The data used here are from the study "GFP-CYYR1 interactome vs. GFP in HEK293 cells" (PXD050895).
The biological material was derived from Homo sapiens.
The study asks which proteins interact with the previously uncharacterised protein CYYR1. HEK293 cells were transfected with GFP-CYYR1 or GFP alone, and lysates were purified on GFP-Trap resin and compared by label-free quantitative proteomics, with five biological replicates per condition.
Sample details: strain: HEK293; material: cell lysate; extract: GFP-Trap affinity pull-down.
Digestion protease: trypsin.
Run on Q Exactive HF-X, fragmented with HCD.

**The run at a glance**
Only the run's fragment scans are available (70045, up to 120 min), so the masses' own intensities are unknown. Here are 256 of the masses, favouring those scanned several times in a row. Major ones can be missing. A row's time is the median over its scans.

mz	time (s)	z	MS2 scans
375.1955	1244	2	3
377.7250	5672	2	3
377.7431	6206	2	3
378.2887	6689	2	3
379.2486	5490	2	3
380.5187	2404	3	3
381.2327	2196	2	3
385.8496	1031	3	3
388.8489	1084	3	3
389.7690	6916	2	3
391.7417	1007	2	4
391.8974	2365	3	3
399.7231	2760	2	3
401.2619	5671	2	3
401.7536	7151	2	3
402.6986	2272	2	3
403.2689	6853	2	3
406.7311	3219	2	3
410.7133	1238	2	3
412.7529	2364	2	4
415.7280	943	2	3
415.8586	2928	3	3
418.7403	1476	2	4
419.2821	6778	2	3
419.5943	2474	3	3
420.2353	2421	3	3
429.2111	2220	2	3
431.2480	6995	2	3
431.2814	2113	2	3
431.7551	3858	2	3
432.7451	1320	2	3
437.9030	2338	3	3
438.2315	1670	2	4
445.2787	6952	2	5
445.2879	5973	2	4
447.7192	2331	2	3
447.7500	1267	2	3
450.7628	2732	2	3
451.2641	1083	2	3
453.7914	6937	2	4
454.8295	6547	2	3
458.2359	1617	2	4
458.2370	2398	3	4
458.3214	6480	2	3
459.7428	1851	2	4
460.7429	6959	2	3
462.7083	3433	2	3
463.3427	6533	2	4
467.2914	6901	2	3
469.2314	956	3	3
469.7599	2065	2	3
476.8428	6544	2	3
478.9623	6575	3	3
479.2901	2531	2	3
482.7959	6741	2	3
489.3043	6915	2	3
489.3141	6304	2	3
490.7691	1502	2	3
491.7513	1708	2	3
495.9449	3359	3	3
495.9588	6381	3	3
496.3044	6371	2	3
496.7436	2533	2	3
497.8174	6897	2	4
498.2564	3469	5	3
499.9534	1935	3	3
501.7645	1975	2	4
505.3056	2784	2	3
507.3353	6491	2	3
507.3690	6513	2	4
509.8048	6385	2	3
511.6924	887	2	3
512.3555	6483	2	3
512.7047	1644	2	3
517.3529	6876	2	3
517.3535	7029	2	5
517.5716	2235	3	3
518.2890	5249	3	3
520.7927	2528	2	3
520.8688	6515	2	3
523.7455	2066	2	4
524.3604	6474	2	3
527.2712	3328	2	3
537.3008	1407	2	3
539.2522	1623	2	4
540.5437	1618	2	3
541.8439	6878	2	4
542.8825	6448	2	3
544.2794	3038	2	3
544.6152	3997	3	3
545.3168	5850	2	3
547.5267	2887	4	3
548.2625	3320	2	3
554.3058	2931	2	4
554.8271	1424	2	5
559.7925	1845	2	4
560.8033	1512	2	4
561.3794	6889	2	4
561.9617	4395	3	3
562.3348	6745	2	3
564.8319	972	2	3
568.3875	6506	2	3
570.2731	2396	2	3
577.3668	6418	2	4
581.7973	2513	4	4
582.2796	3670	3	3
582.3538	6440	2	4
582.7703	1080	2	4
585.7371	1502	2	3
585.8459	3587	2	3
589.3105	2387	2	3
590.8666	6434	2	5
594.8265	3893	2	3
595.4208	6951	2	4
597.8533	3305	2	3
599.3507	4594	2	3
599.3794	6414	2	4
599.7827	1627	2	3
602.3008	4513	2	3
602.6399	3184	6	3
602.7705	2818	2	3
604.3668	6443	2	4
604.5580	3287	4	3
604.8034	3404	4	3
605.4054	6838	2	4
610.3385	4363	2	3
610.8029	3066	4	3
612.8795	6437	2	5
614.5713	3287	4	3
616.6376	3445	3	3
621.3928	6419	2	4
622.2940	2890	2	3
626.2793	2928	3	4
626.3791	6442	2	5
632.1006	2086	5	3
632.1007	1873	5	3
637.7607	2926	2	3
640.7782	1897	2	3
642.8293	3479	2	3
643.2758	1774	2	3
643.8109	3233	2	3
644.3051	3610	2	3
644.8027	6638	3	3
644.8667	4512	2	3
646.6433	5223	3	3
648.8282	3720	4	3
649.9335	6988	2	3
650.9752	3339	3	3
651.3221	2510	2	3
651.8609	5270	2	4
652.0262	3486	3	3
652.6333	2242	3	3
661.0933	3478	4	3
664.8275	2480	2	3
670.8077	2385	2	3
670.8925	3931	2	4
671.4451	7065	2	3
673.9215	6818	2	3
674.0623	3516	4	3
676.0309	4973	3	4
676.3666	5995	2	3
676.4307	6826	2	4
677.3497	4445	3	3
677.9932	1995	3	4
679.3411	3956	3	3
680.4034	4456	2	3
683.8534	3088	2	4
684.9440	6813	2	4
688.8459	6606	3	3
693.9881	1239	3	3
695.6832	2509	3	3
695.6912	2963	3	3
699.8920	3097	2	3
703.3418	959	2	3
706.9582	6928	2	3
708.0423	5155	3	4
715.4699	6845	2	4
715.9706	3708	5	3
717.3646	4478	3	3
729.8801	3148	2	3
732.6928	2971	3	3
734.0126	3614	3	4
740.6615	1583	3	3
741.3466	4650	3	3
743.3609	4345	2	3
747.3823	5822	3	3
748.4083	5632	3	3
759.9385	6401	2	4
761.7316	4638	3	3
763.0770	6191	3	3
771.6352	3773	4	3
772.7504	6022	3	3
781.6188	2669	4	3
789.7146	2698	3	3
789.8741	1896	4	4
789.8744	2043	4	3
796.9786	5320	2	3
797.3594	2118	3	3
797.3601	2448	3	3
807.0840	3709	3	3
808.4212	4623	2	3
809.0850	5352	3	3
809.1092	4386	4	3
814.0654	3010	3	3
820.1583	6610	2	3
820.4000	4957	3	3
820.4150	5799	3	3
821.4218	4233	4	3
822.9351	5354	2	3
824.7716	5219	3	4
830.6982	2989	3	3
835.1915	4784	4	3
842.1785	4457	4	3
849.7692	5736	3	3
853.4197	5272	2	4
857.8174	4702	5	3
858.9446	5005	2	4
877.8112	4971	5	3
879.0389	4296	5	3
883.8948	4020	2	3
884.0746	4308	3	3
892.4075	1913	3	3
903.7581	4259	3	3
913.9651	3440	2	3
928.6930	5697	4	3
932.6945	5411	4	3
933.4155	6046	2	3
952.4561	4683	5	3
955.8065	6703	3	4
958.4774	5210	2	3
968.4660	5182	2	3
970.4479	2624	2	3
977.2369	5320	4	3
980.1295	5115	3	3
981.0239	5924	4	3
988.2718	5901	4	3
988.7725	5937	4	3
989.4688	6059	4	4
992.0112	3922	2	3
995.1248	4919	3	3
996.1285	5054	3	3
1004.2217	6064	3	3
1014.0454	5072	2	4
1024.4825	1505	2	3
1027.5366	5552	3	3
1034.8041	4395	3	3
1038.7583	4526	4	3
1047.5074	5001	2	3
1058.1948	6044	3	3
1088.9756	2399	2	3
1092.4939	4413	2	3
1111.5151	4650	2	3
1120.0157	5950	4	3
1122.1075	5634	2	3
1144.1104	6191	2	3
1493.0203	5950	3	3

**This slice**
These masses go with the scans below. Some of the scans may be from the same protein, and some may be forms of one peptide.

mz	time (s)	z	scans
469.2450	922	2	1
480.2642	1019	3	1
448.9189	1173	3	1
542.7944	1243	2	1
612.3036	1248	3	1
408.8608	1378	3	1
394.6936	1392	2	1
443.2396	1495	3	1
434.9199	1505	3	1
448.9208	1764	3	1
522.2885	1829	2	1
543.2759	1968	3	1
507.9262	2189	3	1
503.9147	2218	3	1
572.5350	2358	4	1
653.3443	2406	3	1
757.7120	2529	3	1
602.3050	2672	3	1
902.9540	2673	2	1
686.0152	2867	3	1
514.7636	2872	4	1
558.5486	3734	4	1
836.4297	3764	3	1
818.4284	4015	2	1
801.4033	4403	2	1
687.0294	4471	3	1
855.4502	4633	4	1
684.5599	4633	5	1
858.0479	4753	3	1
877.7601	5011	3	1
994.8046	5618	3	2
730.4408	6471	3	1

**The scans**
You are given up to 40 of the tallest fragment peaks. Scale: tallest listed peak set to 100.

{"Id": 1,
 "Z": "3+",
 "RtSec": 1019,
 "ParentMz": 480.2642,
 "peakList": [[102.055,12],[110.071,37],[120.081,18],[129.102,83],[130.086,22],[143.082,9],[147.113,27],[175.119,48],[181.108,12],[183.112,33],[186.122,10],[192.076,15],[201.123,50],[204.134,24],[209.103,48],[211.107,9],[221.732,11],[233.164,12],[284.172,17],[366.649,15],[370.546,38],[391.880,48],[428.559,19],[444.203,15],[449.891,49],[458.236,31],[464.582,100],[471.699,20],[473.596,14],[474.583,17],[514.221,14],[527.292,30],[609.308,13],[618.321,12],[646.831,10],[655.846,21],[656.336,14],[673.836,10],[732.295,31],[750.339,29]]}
Identified fragments:
- y1, 147.113
- y2, 204.134
- y12 2+, 527.292
- y15 2+, 655.846
- b2, 186.122
- b14 2+, 618.321
- b15 2+, 646.831
- y1-H2O, 129.102
- y1-NH3, 130.086
- b3-H2O 2+, 120.081
- b7-H2O, 609.308
- parent-NH3 3+, 474.583
- imm. E, 102.055
Best candidate: KGAEPSGGAARGPVGK
Confidence in the match: 90%

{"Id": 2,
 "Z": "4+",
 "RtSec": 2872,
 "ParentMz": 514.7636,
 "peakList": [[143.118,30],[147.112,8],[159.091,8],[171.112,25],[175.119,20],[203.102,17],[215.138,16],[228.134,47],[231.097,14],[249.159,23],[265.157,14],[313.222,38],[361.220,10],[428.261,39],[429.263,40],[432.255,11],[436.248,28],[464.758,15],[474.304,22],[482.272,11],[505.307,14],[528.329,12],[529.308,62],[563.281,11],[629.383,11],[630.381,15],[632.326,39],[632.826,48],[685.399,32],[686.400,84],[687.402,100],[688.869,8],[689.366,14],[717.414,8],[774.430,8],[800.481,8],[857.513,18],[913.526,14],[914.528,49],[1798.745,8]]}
Identified fragments:
- y1, 147.112
- y4, 563.281
- b2, 231.097
- a2, 203.102
- imm. W, 159.091
Best candidate: TELESLKHQQDALWTEK
Confidence in the match: 60%

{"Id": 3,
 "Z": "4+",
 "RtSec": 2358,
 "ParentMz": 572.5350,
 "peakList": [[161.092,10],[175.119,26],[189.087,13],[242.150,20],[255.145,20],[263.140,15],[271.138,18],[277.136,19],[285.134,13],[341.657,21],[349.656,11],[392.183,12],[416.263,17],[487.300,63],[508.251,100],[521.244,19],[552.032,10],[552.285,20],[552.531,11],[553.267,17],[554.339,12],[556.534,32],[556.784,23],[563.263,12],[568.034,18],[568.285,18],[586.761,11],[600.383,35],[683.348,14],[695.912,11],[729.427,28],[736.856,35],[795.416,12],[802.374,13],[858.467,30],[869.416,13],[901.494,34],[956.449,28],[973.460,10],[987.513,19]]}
Identified fragments:
- y1, 175.119
- y3, 416.263
- y4, 487.300
- y5, 600.383
- y6, 729.427
- y7, 858.467
- y8, 987.513
- y13 2+, 795.416
- b4 2+, 285.134
- b5 2+, 349.656
- b8 2+, 521.244
- b9 2+, 586.761
- parent-CH4SO 4+, 556.534
- parent-H2O 4+, 568.034
- parent-CH4SO 4+ iso1, 556.784
- parent-H2O 4+ iso1, 568.285
Best candidate: RQM[Oxidation]HETLEMKEEEIAQLR
Confidence in the match: 75%
Alternative assignments: RQMHETLEM[Oxidation]KEEEIAQLR, probability 25%
Localization is not certain.

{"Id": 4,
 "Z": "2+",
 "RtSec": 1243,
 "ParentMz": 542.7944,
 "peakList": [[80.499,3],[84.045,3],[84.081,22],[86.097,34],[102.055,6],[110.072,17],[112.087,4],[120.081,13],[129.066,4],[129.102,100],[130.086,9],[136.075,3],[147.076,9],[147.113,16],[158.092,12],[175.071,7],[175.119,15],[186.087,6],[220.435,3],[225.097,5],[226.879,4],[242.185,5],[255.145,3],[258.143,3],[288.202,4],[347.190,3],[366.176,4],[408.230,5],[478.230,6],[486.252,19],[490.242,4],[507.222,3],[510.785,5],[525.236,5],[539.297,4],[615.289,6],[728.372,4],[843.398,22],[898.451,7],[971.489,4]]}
Identified fragments:
- y1, 147.113
- y3, 347.190
- y4, 478.230
- y5, 615.289
- y6, 728.372
- y7, 843.398
- y8, 971.489
- y8 2+, 486.252
- b2, 242.185
- y1-H2O, 129.102
- y1-NH3, 130.086
- y2-H2O, 258.143
- DLH internal, 366.176
- imm. E-H2O, 84.045
- imm. K-NH3, 84.081
- imm. L/I, 86.097
- imm. E, 102.055
- imm. H, 110.072
Best candidate: IKDLHMAEK
Confidence in the match: 99%

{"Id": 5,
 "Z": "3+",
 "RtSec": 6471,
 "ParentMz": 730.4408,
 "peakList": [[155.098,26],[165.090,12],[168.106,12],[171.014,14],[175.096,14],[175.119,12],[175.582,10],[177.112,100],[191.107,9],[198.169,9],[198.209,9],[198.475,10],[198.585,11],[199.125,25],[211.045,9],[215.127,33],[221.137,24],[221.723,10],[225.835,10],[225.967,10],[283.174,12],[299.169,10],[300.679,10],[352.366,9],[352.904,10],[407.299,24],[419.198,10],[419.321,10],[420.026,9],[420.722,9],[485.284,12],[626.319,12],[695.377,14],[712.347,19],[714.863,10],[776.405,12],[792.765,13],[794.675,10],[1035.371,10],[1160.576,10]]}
Identified fragments: none
Best candidate: unknown

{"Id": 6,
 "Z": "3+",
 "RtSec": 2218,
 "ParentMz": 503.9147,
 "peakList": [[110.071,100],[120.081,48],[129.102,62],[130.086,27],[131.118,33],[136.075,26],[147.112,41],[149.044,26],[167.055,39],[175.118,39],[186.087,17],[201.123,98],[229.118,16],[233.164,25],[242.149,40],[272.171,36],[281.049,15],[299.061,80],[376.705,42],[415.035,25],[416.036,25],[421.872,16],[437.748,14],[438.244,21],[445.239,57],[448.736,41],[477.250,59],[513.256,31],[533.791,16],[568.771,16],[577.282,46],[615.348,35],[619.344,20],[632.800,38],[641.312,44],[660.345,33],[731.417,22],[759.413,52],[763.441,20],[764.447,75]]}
Identified fragments:
- y1, 175.118
- y7 2+, 448.736
- y8 2+, 513.256
- y9 2+, 577.282
- y10 2+, 641.312
- b2, 229.118
- y9-NH3 2+, 568.771
- y10-NH3 2+, 632.800
- a2, 201.123
- imm. Y, 136.075
Best candidate: DLQQEAETYRTR
Confidence in the match: 90%
Likely co-fragmented peptide: NRELFVHGLPGSGK, 3+, precursor 504.28. Ions: y1 147.112, y5 445.239, y7 615.348, b5 660.345, b6 759.413

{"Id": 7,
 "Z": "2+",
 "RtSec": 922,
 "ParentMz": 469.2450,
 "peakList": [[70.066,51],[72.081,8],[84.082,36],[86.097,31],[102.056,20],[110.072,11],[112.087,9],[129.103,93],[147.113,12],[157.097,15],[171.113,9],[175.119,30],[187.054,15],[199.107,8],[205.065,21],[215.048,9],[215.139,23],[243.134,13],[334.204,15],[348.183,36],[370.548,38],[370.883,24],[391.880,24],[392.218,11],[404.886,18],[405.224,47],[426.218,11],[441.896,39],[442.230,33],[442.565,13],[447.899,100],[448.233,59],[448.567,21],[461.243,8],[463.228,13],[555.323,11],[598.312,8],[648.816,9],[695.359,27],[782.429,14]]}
Identified fragments:
- y1, 175.119
- y5, 598.312
- y6, 695.359
- y6 2+, 348.183
- b2, 243.134
- a2, 215.139
- imm. P, 70.066
- imm. L/I, 86.097
- imm. E, 102.056
- imm. H, 110.072
- imm. R-NH3, 112.087
Best candidate: LEPTQGHR
Confidence in the match: 40%

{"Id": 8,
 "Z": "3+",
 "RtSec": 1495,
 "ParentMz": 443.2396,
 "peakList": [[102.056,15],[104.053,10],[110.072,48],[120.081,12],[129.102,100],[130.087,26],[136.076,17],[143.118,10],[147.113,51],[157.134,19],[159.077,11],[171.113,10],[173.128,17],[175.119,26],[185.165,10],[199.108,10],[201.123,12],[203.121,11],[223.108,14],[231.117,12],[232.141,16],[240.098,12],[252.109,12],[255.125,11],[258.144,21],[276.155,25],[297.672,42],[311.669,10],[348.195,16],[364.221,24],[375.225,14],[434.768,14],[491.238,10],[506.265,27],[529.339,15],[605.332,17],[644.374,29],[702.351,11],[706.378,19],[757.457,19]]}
Identified fragments:
- y1, 147.113
- y2, 276.155
- y3, 375.225
- y4, 506.265
- y5, 605.332
- y6, 706.378
- b2, 252.109
- b4 2+, 255.125
- b5 2+, 311.669
- y1-H2O, 129.102
- y1-NH3, 130.087
- y2-H2O, 258.144
- b4-H2O, 491.238
- imm. E, 102.056
- imm. M, 104.053
- imm. H, 110.072
Best candidate: HNKEITVMVEK
Confidence in the match: 99%

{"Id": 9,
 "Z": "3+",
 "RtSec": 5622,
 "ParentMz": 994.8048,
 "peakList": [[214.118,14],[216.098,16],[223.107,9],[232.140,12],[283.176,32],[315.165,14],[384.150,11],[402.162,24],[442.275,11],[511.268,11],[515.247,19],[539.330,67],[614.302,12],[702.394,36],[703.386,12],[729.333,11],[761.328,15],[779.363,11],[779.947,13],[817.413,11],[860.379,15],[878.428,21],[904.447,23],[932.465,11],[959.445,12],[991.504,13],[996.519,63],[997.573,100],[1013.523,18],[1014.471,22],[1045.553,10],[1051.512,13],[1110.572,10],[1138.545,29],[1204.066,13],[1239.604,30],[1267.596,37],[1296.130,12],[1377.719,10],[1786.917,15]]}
Identified fragments: none
Best candidate: no peptide assigned

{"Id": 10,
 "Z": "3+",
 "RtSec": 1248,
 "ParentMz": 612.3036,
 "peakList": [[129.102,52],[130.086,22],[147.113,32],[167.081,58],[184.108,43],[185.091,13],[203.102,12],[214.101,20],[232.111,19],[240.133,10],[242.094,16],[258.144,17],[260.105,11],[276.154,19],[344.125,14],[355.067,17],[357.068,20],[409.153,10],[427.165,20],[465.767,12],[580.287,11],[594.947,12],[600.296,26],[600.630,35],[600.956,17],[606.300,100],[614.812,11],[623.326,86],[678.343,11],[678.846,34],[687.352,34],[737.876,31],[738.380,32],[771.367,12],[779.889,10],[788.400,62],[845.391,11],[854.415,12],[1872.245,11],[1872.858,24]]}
Identified fragments:
- y1, 147.113
- y2, 276.154
- y7 2+, 465.767
- y10 2+, 623.326
- y11 2+, 687.352
- y12 2+, 737.876
- y13 2+, 788.400
- b2, 260.105
- y1-H2O, 129.102
- y1-NH3, 130.086
- y2-H2O, 258.144
- y10-NH3 2+, 614.812
- y11-H2O 2+, 678.343
- y13-NH3 2+, 779.889
- b2-H2O, 242.094
- b3-NH3, 344.125
- b13-H2O 2+, 771.367
- a2, 232.111
- parent-H2O 3+, 606.300
- TT-H2O internal, 185.091
- TT internal, 203.102
- y12 2+ iso1, 738.380
Best candidate: QMTTQGEELREQKEK
Confidence in the match: 99%

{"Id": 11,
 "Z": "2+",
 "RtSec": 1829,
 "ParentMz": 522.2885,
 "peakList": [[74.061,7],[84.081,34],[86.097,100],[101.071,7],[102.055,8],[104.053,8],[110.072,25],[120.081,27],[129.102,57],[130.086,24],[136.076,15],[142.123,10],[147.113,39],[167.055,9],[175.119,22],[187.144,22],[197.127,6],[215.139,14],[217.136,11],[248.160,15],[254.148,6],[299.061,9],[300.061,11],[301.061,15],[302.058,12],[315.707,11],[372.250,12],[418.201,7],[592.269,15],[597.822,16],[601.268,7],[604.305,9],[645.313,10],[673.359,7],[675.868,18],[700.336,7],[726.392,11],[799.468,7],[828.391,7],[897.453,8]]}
Identified fragments:
- y1, 147.113
- b9, 897.453
- y1-H2O, 129.102
- y1-NH3, 130.086
- imm. K-NH3, 84.081
- imm. L/I, 86.097
- imm. M, 104.053
Best candidate: MRIPVAGGDK
Confidence in the match: 60%

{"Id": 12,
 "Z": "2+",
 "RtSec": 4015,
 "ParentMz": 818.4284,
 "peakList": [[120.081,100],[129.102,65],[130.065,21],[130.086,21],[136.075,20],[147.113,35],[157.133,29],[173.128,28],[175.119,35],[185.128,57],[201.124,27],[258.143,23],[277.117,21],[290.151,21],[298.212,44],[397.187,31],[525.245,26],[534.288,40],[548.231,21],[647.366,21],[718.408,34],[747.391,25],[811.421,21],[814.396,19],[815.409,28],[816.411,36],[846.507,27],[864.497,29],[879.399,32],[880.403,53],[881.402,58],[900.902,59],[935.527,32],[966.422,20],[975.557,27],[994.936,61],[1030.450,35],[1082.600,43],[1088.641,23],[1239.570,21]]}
Identified fragments:
- y1, 147.113
- y5, 534.288
- y6, 647.366
- y7, 718.408
- y8, 846.507
- y9, 975.557
- y10, 1088.641
- y13 2+, 747.391
- b3, 290.151
- b5, 548.231
- y1-H2O, 129.102
- y1-NH3, 130.086
- y2-NH3, 258.143
- imm. F, 120.081
Best candidate: AAFEELEKALSTAQK
Confidence in the match: 90%

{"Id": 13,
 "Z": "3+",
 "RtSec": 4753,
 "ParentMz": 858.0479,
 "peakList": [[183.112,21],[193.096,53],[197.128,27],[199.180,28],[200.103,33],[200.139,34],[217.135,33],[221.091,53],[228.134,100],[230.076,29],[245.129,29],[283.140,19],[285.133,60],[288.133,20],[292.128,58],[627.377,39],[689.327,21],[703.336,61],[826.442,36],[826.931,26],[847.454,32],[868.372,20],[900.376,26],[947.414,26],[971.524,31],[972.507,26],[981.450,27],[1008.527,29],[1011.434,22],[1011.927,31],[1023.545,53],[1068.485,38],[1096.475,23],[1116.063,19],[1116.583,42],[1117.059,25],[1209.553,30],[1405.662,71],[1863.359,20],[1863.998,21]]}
Identified fragments: none
Best candidate: unassigned

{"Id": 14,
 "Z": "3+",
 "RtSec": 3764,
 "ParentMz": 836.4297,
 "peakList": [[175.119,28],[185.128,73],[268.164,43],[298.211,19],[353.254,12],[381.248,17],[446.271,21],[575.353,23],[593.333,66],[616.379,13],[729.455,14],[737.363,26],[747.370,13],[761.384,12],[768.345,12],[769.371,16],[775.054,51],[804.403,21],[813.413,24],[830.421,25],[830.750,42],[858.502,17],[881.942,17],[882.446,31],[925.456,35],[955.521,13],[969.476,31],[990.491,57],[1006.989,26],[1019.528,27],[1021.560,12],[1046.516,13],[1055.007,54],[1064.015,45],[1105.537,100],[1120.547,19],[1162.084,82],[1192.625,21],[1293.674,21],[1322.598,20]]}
Identified fragments:
- y1, 175.119
- y6, 768.345
- y12 2+, 761.384
- y14 2+, 882.446
- y16 2+, 990.491
- y17 2+, 1055.007
- y18 2+, 1105.537
- y18 3+, 737.363
- y19 2+, 1162.084
- y19 3+, 775.054
- b2, 185.128
- b3, 298.211
- b4-H2O, 381.248
- b9-NH3, 969.476
- parent-H2O 3+, 830.421
- parent-NH3 3+, 830.750
Best candidate: AILTESENKLRDLQQEAETYR
Confidence in the match: 90%
Likely co-fragmented peptide: YSQTGNYELAVALSR, 2+, precursor 836.42. Ions: y4 446.271, y6 616.379, y7 729.455, y8 858.502, y9 1021.560, y11 1192.625, y12 1293.674

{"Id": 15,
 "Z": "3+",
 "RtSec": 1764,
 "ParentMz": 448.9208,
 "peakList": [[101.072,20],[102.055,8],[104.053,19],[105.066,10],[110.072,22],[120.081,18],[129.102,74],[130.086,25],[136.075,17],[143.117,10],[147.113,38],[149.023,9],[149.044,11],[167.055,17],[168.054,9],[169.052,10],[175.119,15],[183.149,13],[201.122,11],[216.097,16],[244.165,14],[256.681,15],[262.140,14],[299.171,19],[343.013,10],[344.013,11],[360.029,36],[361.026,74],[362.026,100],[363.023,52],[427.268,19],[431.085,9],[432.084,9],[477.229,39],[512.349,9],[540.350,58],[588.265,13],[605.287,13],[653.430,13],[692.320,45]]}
Identified fragments:
- y1, 147.113
- y2, 262.140
- y4, 477.229
- y5, 605.287
- y6, 692.320
- b4, 427.268
- b5, 540.350
- b6, 653.430
- y1-H2O, 129.102
- y1-NH3, 130.086
- y5-NH3, 588.265
- LQG internal, 299.171
- imm. Q, 101.072
Best candidate: KLQGILSQSQDK
Confidence in the match: 99%

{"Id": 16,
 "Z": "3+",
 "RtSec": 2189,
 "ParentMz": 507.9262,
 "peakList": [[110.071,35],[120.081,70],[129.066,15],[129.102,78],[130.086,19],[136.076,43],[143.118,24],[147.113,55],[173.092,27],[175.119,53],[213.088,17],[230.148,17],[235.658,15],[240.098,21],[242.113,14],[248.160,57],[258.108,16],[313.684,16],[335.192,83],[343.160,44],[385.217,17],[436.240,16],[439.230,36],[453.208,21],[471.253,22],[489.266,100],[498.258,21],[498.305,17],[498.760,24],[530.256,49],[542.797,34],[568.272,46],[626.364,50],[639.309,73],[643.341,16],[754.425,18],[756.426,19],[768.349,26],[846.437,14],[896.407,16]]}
Identified fragments:
- y1, 175.119
- y3, 439.230
- y4, 568.272
- y5, 639.309
- y6, 768.349
- y7, 896.407
- b3, 385.217
- b4, 498.305
- b5, 626.364
- b5 2+, 313.684
- b6, 754.425
- imm. Y, 136.076
Best candidate: LRDLQQEAETYR
Confidence in the match: 99%

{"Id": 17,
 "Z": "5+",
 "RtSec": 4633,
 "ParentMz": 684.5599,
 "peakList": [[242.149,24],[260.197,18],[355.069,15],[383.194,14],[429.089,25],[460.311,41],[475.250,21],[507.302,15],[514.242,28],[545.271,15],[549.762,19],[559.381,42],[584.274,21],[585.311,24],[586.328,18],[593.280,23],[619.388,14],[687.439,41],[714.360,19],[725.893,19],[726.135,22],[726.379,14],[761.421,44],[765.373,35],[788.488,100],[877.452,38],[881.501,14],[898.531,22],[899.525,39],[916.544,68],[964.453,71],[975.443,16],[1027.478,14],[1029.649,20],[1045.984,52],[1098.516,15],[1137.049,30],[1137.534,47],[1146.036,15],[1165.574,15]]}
Identified fragments:
- y2, 260.197
- y4, 460.311
- y5, 559.381
- y6, 687.439
- y7, 788.488
- y8, 916.544
- b4, 507.302
- b6 2+, 383.194
- b8, 1027.478
- b8 2+, 514.242
- b9, 1098.516
- b9 2+, 549.762
- b10 2+, 593.280
- b16 2+, 964.453
- b17 2+, 1045.984
- b19 2+, 1146.036
- y8-H2O, 898.531
- y8-NH3, 899.525
- b10-H2O 2+, 584.274
- b19-H2O 2+, 1137.049
- b19-NH3 2+, 1137.534
- LQ internal, 242.149
Best candidate: KHLQEEFDASLEEKDQYISVLQTQVSLLK
Confidence in the match: 99%

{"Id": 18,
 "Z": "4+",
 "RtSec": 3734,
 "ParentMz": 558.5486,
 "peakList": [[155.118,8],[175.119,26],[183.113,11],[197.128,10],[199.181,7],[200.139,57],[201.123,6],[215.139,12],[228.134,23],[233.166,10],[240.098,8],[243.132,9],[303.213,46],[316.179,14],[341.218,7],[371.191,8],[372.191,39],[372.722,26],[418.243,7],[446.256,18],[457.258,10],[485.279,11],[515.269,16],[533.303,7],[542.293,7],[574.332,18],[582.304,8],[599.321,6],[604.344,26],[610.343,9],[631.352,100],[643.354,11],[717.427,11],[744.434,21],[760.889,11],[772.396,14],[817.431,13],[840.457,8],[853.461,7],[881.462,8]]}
Identified fragments:
- y1, 175.119
- y2, 303.213
- y4, 533.303
- y5, 604.344
- y6, 717.427
- y13 2+, 760.889
- y14 2+, 817.431
- y15 2+, 881.462
- b2, 228.134
- b3, 341.218
- a2, 200.139
- IEQ internal, 371.191
Best candidate: NLIEQLEQDKGM[Oxidation]VIAETKR
Confidence in the match: 99%

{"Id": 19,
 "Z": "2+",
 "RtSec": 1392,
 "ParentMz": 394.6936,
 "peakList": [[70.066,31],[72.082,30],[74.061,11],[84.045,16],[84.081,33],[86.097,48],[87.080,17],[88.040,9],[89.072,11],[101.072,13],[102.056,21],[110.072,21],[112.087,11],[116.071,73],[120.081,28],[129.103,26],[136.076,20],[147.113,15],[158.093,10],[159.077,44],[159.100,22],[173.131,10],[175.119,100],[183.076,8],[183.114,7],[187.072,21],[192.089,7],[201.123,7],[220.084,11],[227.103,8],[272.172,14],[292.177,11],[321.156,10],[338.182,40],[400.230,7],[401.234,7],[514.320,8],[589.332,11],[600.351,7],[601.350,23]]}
Identified fragments:
- y1, 116.071
- y2-H2O, 227.103
- a1, 101.072
- imm. P, 70.066
- imm. V, 72.082
- imm. T, 74.061
- imm. E-H2O, 84.045
- imm. E, 102.056
Best candidate: QVTSQEP
Confidence in the match: 60%

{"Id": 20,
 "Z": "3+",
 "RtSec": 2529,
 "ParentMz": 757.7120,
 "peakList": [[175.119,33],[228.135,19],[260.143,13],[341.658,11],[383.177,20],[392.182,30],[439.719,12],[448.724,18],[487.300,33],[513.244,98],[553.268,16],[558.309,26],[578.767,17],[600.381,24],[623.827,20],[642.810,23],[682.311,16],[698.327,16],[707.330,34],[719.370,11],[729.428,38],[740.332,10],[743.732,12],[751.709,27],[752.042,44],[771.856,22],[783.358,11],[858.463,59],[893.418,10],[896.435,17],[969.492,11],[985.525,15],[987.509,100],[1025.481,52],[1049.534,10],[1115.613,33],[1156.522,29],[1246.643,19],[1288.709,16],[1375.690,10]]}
Identified fragments:
- y1, 175.119
- y4, 487.300
- y5, 600.381
- y6, 729.428
- y7, 858.463
- y8, 987.509
- y9, 1115.613
- y9 2+, 558.309
- y10, 1246.643
- y10 2+, 623.827
- y11, 1375.690
- b4, 553.268
- b5, 682.311
- b5 2+, 341.658
- b6, 783.358
- b6 2+, 392.182
- b7, 896.435
- b7 2+, 448.724
- b8, 1025.481
- b8 2+, 513.244
- b9, 1156.522
- b9 2+, 578.767
- b10 2+, 642.810
- b11 2+, 707.330
- b12 2+, 771.856
- y8-H2O, 969.492
- b6-H2O 2+, 383.177
- b7-H2O 2+, 439.719
- b11-H2O 2+, 698.327
- parent-H2O 3+, 751.709
- parent-NH3 3+, 752.042
- MK internal, 260.143
Best candidate: RQMHETLEMKEEEIAQLR
Confidence in the match: 99%

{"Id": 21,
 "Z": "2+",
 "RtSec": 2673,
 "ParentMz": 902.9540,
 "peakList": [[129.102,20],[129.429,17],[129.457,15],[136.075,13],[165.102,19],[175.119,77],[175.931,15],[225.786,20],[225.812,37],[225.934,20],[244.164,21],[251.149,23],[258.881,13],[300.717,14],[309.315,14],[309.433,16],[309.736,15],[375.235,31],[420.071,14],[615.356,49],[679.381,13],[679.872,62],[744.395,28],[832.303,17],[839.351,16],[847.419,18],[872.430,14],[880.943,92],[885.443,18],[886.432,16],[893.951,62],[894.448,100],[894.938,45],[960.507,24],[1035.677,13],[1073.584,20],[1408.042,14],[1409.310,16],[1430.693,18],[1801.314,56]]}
Identified fragments:
- y1, 175.119
- y3, 375.235
- y8, 960.507
- y9, 1073.584
- y10 2+, 615.356
- y11 2+, 679.872
- y12 2+, 744.395
- b12, 1430.693
- parent-H2O 2+, 893.951
- parent-NH3 2+, 894.448
Best candidate: TSEEERISLQQELSR
Confidence in the match: 99%

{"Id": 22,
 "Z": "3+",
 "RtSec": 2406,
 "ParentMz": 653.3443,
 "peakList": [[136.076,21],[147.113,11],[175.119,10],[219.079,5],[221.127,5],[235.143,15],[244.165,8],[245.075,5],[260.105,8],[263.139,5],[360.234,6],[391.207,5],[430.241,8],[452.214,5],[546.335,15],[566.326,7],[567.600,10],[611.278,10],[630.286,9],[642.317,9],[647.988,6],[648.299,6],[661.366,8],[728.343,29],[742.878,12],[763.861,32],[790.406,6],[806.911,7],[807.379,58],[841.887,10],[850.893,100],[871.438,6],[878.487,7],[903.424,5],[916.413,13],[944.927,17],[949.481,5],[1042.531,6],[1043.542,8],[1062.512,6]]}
Identified fragments:
- y1, 147.113
- b12 2+, 742.878
- b13 2+, 806.911
- b5-NH3, 566.326
Best candidate: RIAELREELQMDQQAK
Confidence in the match: 60%

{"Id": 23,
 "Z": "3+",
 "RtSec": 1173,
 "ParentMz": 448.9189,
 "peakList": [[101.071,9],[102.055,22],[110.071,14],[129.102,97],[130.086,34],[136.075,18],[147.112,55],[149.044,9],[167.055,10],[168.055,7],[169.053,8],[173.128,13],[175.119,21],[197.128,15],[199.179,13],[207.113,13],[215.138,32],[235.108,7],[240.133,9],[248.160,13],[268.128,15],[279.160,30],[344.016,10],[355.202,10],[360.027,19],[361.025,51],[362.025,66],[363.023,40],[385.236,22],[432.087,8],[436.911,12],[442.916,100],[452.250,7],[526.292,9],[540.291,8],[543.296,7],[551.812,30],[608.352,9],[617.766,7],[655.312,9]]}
Identified fragments:
- y1, 147.112
- y2, 248.160
- y9 2+, 551.812
- y10 2+, 608.352
- y1-H2O, 129.102
- y1-NH3, 130.086
- y9-NH3 2+, 543.296
- b6-H2O 2+, 355.202
- b9-H2O 2+, 540.291
- a1, 102.055
- a2, 215.138
- parent-H2O 3+, 442.916
- imm. Q, 101.071
Best candidate: ELARKEQELTK
Confidence in the match: 90%

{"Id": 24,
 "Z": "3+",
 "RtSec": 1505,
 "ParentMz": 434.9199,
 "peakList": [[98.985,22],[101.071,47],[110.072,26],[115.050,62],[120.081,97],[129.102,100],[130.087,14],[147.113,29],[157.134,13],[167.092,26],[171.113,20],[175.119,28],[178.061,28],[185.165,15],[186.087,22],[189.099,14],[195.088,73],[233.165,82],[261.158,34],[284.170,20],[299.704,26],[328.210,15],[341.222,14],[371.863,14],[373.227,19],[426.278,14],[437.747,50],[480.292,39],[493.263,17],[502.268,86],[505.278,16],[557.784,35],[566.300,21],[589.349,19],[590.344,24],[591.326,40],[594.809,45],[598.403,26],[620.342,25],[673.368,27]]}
Identified fragments:
- y1, 147.113
- y5, 620.342
- y1-H2O, 129.102
- y1-NH3, 130.087
- imm. Q, 101.071
Best candidate: VKQEVVDVMKK
Confidence in the match: 60%

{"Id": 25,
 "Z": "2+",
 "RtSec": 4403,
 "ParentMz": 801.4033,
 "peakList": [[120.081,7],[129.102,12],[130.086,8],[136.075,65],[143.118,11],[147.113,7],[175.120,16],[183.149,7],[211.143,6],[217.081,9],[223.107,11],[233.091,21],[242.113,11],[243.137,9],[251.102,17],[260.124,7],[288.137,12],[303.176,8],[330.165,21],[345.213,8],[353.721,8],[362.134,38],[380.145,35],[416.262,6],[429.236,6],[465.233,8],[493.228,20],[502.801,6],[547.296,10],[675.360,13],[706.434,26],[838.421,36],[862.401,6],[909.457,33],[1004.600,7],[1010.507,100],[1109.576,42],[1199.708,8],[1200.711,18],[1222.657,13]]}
Identified fragments:
- y1, 175.120
- y2, 303.176
- y3, 416.262
- y4, 547.296
- y5, 675.360
- y6, 838.421
- y7, 909.457
- y8, 1010.507
- y9, 1109.576
- y10, 1222.657
- b2, 251.102
- b3, 380.145
- b4, 493.228
- b2-H2O, 233.091
- b3-H2O, 362.134
- a2, 223.107
- a4, 465.233
- SE internal, 217.081
- SEL internal, 330.165
- SELV internal, 429.236
- imm. Y, 136.075
Best candidate: YSELVTAYQMLQR
Confidence in the match: 99%

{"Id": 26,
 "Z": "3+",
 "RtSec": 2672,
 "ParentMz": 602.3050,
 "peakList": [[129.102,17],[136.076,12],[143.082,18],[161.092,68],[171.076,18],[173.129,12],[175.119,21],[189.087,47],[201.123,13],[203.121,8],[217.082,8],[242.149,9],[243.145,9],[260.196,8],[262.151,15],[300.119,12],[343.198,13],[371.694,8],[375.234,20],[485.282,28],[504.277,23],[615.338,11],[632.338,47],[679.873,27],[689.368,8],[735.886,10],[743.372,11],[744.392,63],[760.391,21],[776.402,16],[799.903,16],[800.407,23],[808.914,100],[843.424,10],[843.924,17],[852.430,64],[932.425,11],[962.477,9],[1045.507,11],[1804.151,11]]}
The same neutral mass as scan 21, at another charge and at about the same time. Recurring here: scan 21's y1, y3, y11 2+ and y12 2+.
Identified fragments:
- y1, 175.119
- y2, 262.151
- y3, 375.234
- y4, 504.277
- y5, 632.338
- y6, 760.391
- y11 2+, 679.873
- y12 2+, 744.392
- y13 2+, 808.914
- y14 2+, 852.430
- b2, 189.087
- b8, 932.425
- b9, 1045.507
- y6-NH3, 743.372
- y6-H2O 2+, 371.694
- y12-NH3 2+, 735.886
- y13-H2O 2+, 799.903
- y13-NH3 2+, 800.407
- y14-H2O 2+, 843.424
- y14-NH3 2+, 843.924
- b2-H2O, 171.076
- b3-H2O, 300.119
- a2, 161.092
- IS-CO internal, 173.129
- IS internal, 201.123
- SE internal, 217.082
- LQ internal, 242.149
Best candidate: TSEEERISLQQELSR
Confidence in the match: 99%

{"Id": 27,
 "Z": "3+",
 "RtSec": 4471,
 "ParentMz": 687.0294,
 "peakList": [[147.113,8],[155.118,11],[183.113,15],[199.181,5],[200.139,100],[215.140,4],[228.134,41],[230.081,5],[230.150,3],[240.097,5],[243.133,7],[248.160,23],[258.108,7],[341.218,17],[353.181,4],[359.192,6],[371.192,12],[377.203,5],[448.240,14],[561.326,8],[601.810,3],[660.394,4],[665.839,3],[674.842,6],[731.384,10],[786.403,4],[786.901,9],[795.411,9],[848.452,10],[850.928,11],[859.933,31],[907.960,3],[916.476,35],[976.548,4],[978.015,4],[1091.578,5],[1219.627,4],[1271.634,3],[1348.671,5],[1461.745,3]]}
Against scan 18, the neutral mass is about 172.10 Da lighter. Shared peaks include that scan's b2 and b3. Shifted by that mass, divided by the ion's charge: scan 18's y13 2+ to 674.842 (y12 2+ here), y14 2+ to 731.384 (y13 2+ here), y15 2+ to 795.411 (y14 2+ here).
Identified fragments:
- y1, 147.113
- y2, 248.160
- y3, 377.203
- y4, 448.240
- y5, 561.326
- y6, 660.394
- y8, 848.452
- y9, 976.548
- y10, 1091.578
- y11, 1219.627
- y12, 1348.671
- y12 2+, 674.842
- y13 2+, 731.384
- y14 2+, 795.411
- y15 2+, 859.933
- y16 2+, 916.476
- b2, 228.134
- b3, 341.218
- y2-H2O, 230.150
- y3-H2O, 359.192
- y11-NH3 2+, 601.810
- y12-H2O 2+, 665.839
- y14-H2O 2+, 786.403
- y14-NH3 2+, 786.901
- y15-H2O 2+, 850.928
- y16-NH3 2+, 907.960
- a2, 200.139
- IE-CO internal, 215.140
- EQ-H2O internal, 240.097
- IE internal, 243.133
- EQ internal, 258.108
- IEQ-H2O internal, 353.181
- IEQ internal, 371.192
Best candidate: NLIEQLEQDKGMVIAETK
Confidence in the match: 99%

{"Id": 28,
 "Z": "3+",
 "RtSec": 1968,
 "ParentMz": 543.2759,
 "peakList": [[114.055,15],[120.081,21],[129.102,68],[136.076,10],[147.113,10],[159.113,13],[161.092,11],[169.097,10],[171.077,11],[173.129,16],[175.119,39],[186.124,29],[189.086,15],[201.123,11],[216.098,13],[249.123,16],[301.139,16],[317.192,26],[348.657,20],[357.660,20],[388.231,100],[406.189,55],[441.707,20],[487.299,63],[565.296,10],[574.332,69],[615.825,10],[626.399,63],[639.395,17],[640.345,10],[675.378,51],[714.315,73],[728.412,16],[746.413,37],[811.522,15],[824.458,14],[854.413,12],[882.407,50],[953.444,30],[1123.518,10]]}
Identified fragments:
- y1, 175.119
- y3, 317.192
- y4, 388.231
- y5, 487.299
- y6, 574.332
- y7, 675.378
- y8, 746.413
- b1, 114.055
- b6, 714.315
- b6 2+, 357.660
- b7 2+, 406.189
- b8, 882.407
- b8 2+, 441.707
- b9, 953.444
- y8-H2O, 728.412
- b6-H2O 2+, 348.657
- b11-H2O, 1123.518
- a8, 854.413
- TS-CO internal, 161.092
- PA internal, 169.097
- TS-H2O internal, 171.077
- TS internal, 189.086
- SQ internal, 216.098
Best candidate: [Acetyl]-ASQNRDPAATSVAAAR
Confidence in the match: 99%

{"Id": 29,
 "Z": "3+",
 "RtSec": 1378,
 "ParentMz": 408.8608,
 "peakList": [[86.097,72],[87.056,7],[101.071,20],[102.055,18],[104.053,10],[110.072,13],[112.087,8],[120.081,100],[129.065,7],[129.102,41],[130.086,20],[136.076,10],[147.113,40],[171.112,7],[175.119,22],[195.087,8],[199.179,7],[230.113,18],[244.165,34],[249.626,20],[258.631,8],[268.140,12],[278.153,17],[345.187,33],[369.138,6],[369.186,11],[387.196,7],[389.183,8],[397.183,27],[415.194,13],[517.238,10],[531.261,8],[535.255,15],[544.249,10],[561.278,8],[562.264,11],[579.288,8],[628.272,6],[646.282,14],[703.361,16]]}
Identified fragments:
- y1, 147.113
- y2, 278.153
- y4, 535.255
- b3, 415.194
- b4, 562.264
- y1-H2O, 129.102
- y1-NH3, 130.086
- y3-NH3, 389.183
- y5-NH3, 646.282
- b2-H2O, 268.140
- b3-H2O, 397.183
- b4-H2O, 544.249
- a1, 102.055
- a3, 387.196
- REFQ internal, 561.278
- imm. Q, 101.071
- imm. M, 104.053
- imm. R-NH3, 112.087
- imm. F, 120.081
Best candidate: EREFQEQMK
Confidence in the match: 99%

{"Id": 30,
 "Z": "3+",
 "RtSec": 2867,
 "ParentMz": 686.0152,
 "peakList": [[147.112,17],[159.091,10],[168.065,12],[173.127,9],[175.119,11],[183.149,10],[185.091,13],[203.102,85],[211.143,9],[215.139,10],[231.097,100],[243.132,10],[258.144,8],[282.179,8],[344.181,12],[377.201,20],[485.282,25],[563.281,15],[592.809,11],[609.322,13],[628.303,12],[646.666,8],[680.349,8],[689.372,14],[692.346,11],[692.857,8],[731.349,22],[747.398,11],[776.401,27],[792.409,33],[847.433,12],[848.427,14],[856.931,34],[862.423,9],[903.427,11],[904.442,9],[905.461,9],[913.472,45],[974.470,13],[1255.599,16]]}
Identified fragments:
- y1, 147.112
- y3, 377.201
- y4, 563.281
- y6, 747.398
- y7, 862.423
- y10, 1255.599
- y10 2+, 628.303
- y11 2+, 692.346
- y13 2+, 792.409
- y14 2+, 856.931
- y15 2+, 913.472
- b2, 231.097
- b3, 344.181
- y2-H2O, 258.144
- y14-NH3 2+, 848.427
- a2, 203.102
- EL-CO internal, 215.139
- EL internal, 243.132
- imm. W, 159.091
Best candidate: TELESLKHQQDALWTEK
Confidence in the match: 99%

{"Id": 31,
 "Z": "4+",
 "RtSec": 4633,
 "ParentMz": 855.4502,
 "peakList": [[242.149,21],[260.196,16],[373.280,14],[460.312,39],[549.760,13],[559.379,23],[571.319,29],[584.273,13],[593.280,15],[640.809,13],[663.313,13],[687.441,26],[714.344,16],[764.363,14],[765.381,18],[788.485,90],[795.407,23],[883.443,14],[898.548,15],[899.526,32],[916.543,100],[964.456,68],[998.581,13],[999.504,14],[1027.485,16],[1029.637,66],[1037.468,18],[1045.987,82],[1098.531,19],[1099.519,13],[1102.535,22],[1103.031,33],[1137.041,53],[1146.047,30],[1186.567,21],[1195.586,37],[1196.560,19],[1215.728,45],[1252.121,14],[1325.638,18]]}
The same neutral mass as scan 17, at another charge and at about the same time. The peaks in common include scan 17's b17 2+, b19 2+, y2, y4, y5, y6, y7 and y8.
Identified fragments:
- y2, 260.196
- y3, 373.280
- y4, 460.312
- y5, 559.379
- y6, 687.441
- y7, 788.485
- y8, 916.543
- y9, 1029.637
- y11, 1215.728
- b6, 765.381
- b8, 1027.485
- b9, 1098.531
- b9 2+, 549.760
- b10 2+, 593.280
- b12 2+, 714.344
- b16 2+, 964.456
- b17 2+, 1045.987
- b18 2+, 1102.535
- b19 2+, 1146.047
- b19 3+, 764.363
- b20 2+, 1195.586
- b21 2+, 1252.121
- y8-H2O, 898.548
- y8-NH3, 899.526
- b10-H2O 2+, 584.273
- b11-H2O 2+, 640.809
- b17-NH3 2+, 1037.468
- b19-H2O 2+, 1137.041
- b20-H2O 2+, 1186.567
- LQ internal, 242.149
- b18 2+ iso1, 1103.031
Best candidate: KHLQEEFDASLEEKDQYISVLQTQVSLLK
Confidence in the match: 99%

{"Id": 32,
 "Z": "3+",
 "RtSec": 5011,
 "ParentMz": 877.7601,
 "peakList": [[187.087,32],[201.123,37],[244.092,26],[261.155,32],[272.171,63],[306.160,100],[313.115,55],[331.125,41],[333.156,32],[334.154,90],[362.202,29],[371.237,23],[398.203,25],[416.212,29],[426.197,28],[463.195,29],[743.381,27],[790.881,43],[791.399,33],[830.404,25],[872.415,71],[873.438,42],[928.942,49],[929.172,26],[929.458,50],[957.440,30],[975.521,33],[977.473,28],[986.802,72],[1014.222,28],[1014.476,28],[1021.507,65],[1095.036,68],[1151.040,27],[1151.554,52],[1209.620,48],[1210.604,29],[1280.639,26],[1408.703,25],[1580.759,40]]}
Identified fragments:
- y6, 743.381
- y7, 830.404
- y8, 977.473
- y14 2+, 872.415
- y17-NH3 2+, 1014.476
Best candidate: GLPYRATENDIYNFFSPLNPM[Oxidation]R
Confidence in the match: 60%

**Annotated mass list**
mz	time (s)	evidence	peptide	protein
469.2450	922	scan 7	LEPTQGHR (only a guess)	CCNT1, if the peptide is right
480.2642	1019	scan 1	KGAEPSGGAARGPVGK	UBE2C
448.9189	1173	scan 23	ELARKEQELTK	GOLGA4
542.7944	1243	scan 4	IKDLHMAEK	GOLGA4
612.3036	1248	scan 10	QMTTQGEELREQKEK	GOLGA4
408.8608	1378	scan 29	EREFQEQMK	GOLGA4
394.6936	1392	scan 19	QVTSQEP (uncertain)	UBE2C, if the peptide is right
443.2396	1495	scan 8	HNKEITVMVEK	GOLGA4
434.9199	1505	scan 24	VKQEVVDVMKK (uncertain)	GOLGA4, if the peptide is right
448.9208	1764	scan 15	KLQGILSQSQDK	GOLGA4
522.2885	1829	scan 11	MRIPVAGGDK (uncertain)	CCNT1, if the peptide is right
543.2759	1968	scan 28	[Acetyl]-ASQNRDPAATSVAAAR	UBE2C
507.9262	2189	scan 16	LRDLQQEAETYR	GOLGA4
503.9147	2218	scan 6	DLQQEAETYRTR	GOLGA4
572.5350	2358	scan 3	RQM[Oxidation]HETLEMKEEEIAQLR (site uncertain)	GOLGA4
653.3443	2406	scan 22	RIAELREELQMDQQAK (uncertain)	GOLGA4, if the peptide is right
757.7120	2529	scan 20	RQMHETLEMKEEEIAQLR	GOLGA4
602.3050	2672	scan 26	TSEEERISLQQELSR	GOLGA4
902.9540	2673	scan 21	TSEEERISLQQELSR	GOLGA4
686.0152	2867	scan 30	TELESLKHQQDALWTEK	GOLGA4
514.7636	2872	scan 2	TELESLKHQQDALWTEK (uncertain)	GOLGA4, if the peptide is right
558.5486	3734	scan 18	NLIEQLEQDKGM[Oxidation]VIAETKR	GOLGA4
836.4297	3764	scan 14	AILTESENKLRDLQQEAETYR	GOLGA4
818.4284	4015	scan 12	AAFEELEKALSTAQK	GOLGA4
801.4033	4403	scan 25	YSELVTAYQMLQR	GOLGA4
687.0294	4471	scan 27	NLIEQLEQDKGMVIAETK	GOLGA4
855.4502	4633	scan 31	KHLQEEFDASLEEKDQYISVLQTQVSLLK	GOLGA4
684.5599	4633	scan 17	KHLQEEFDASLEEKDQYISVLQTQVSLLK	GOLGA4
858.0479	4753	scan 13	unknown	-
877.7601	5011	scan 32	GLPYRATENDIYNFFSPLNPM[Oxidation]R (uncertain)	HNRNPH2, if the peptide is right
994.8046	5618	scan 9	unknown	-
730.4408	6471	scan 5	unknown	-

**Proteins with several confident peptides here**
- Scans 1 and 28: 2 peptides of Ubiquitin-conjugating enzyme E2 C (UBE2C, O00762). These scans cover residues 2-33 of its 179 residues. Scan 19 may belong here too.
- Scans 3, 4, 6, 8, 10, 12, 14, 15, 16, 17, 18, 20, 21, 23, 25, 26, 27, 29, 30 and 31: 17 peptides of Golgin subfamily A member 4 (GOLGA4, Q13439). These scans cover residues 157-169, 173-184, 204-232, 333-341, 353-388, 393-407, 411-425, 447-461, 488-498, 504-512, 546-568, 601-611 and 614-630 of its 2230 residues. Scans 2, 22 and 24 may belong here too.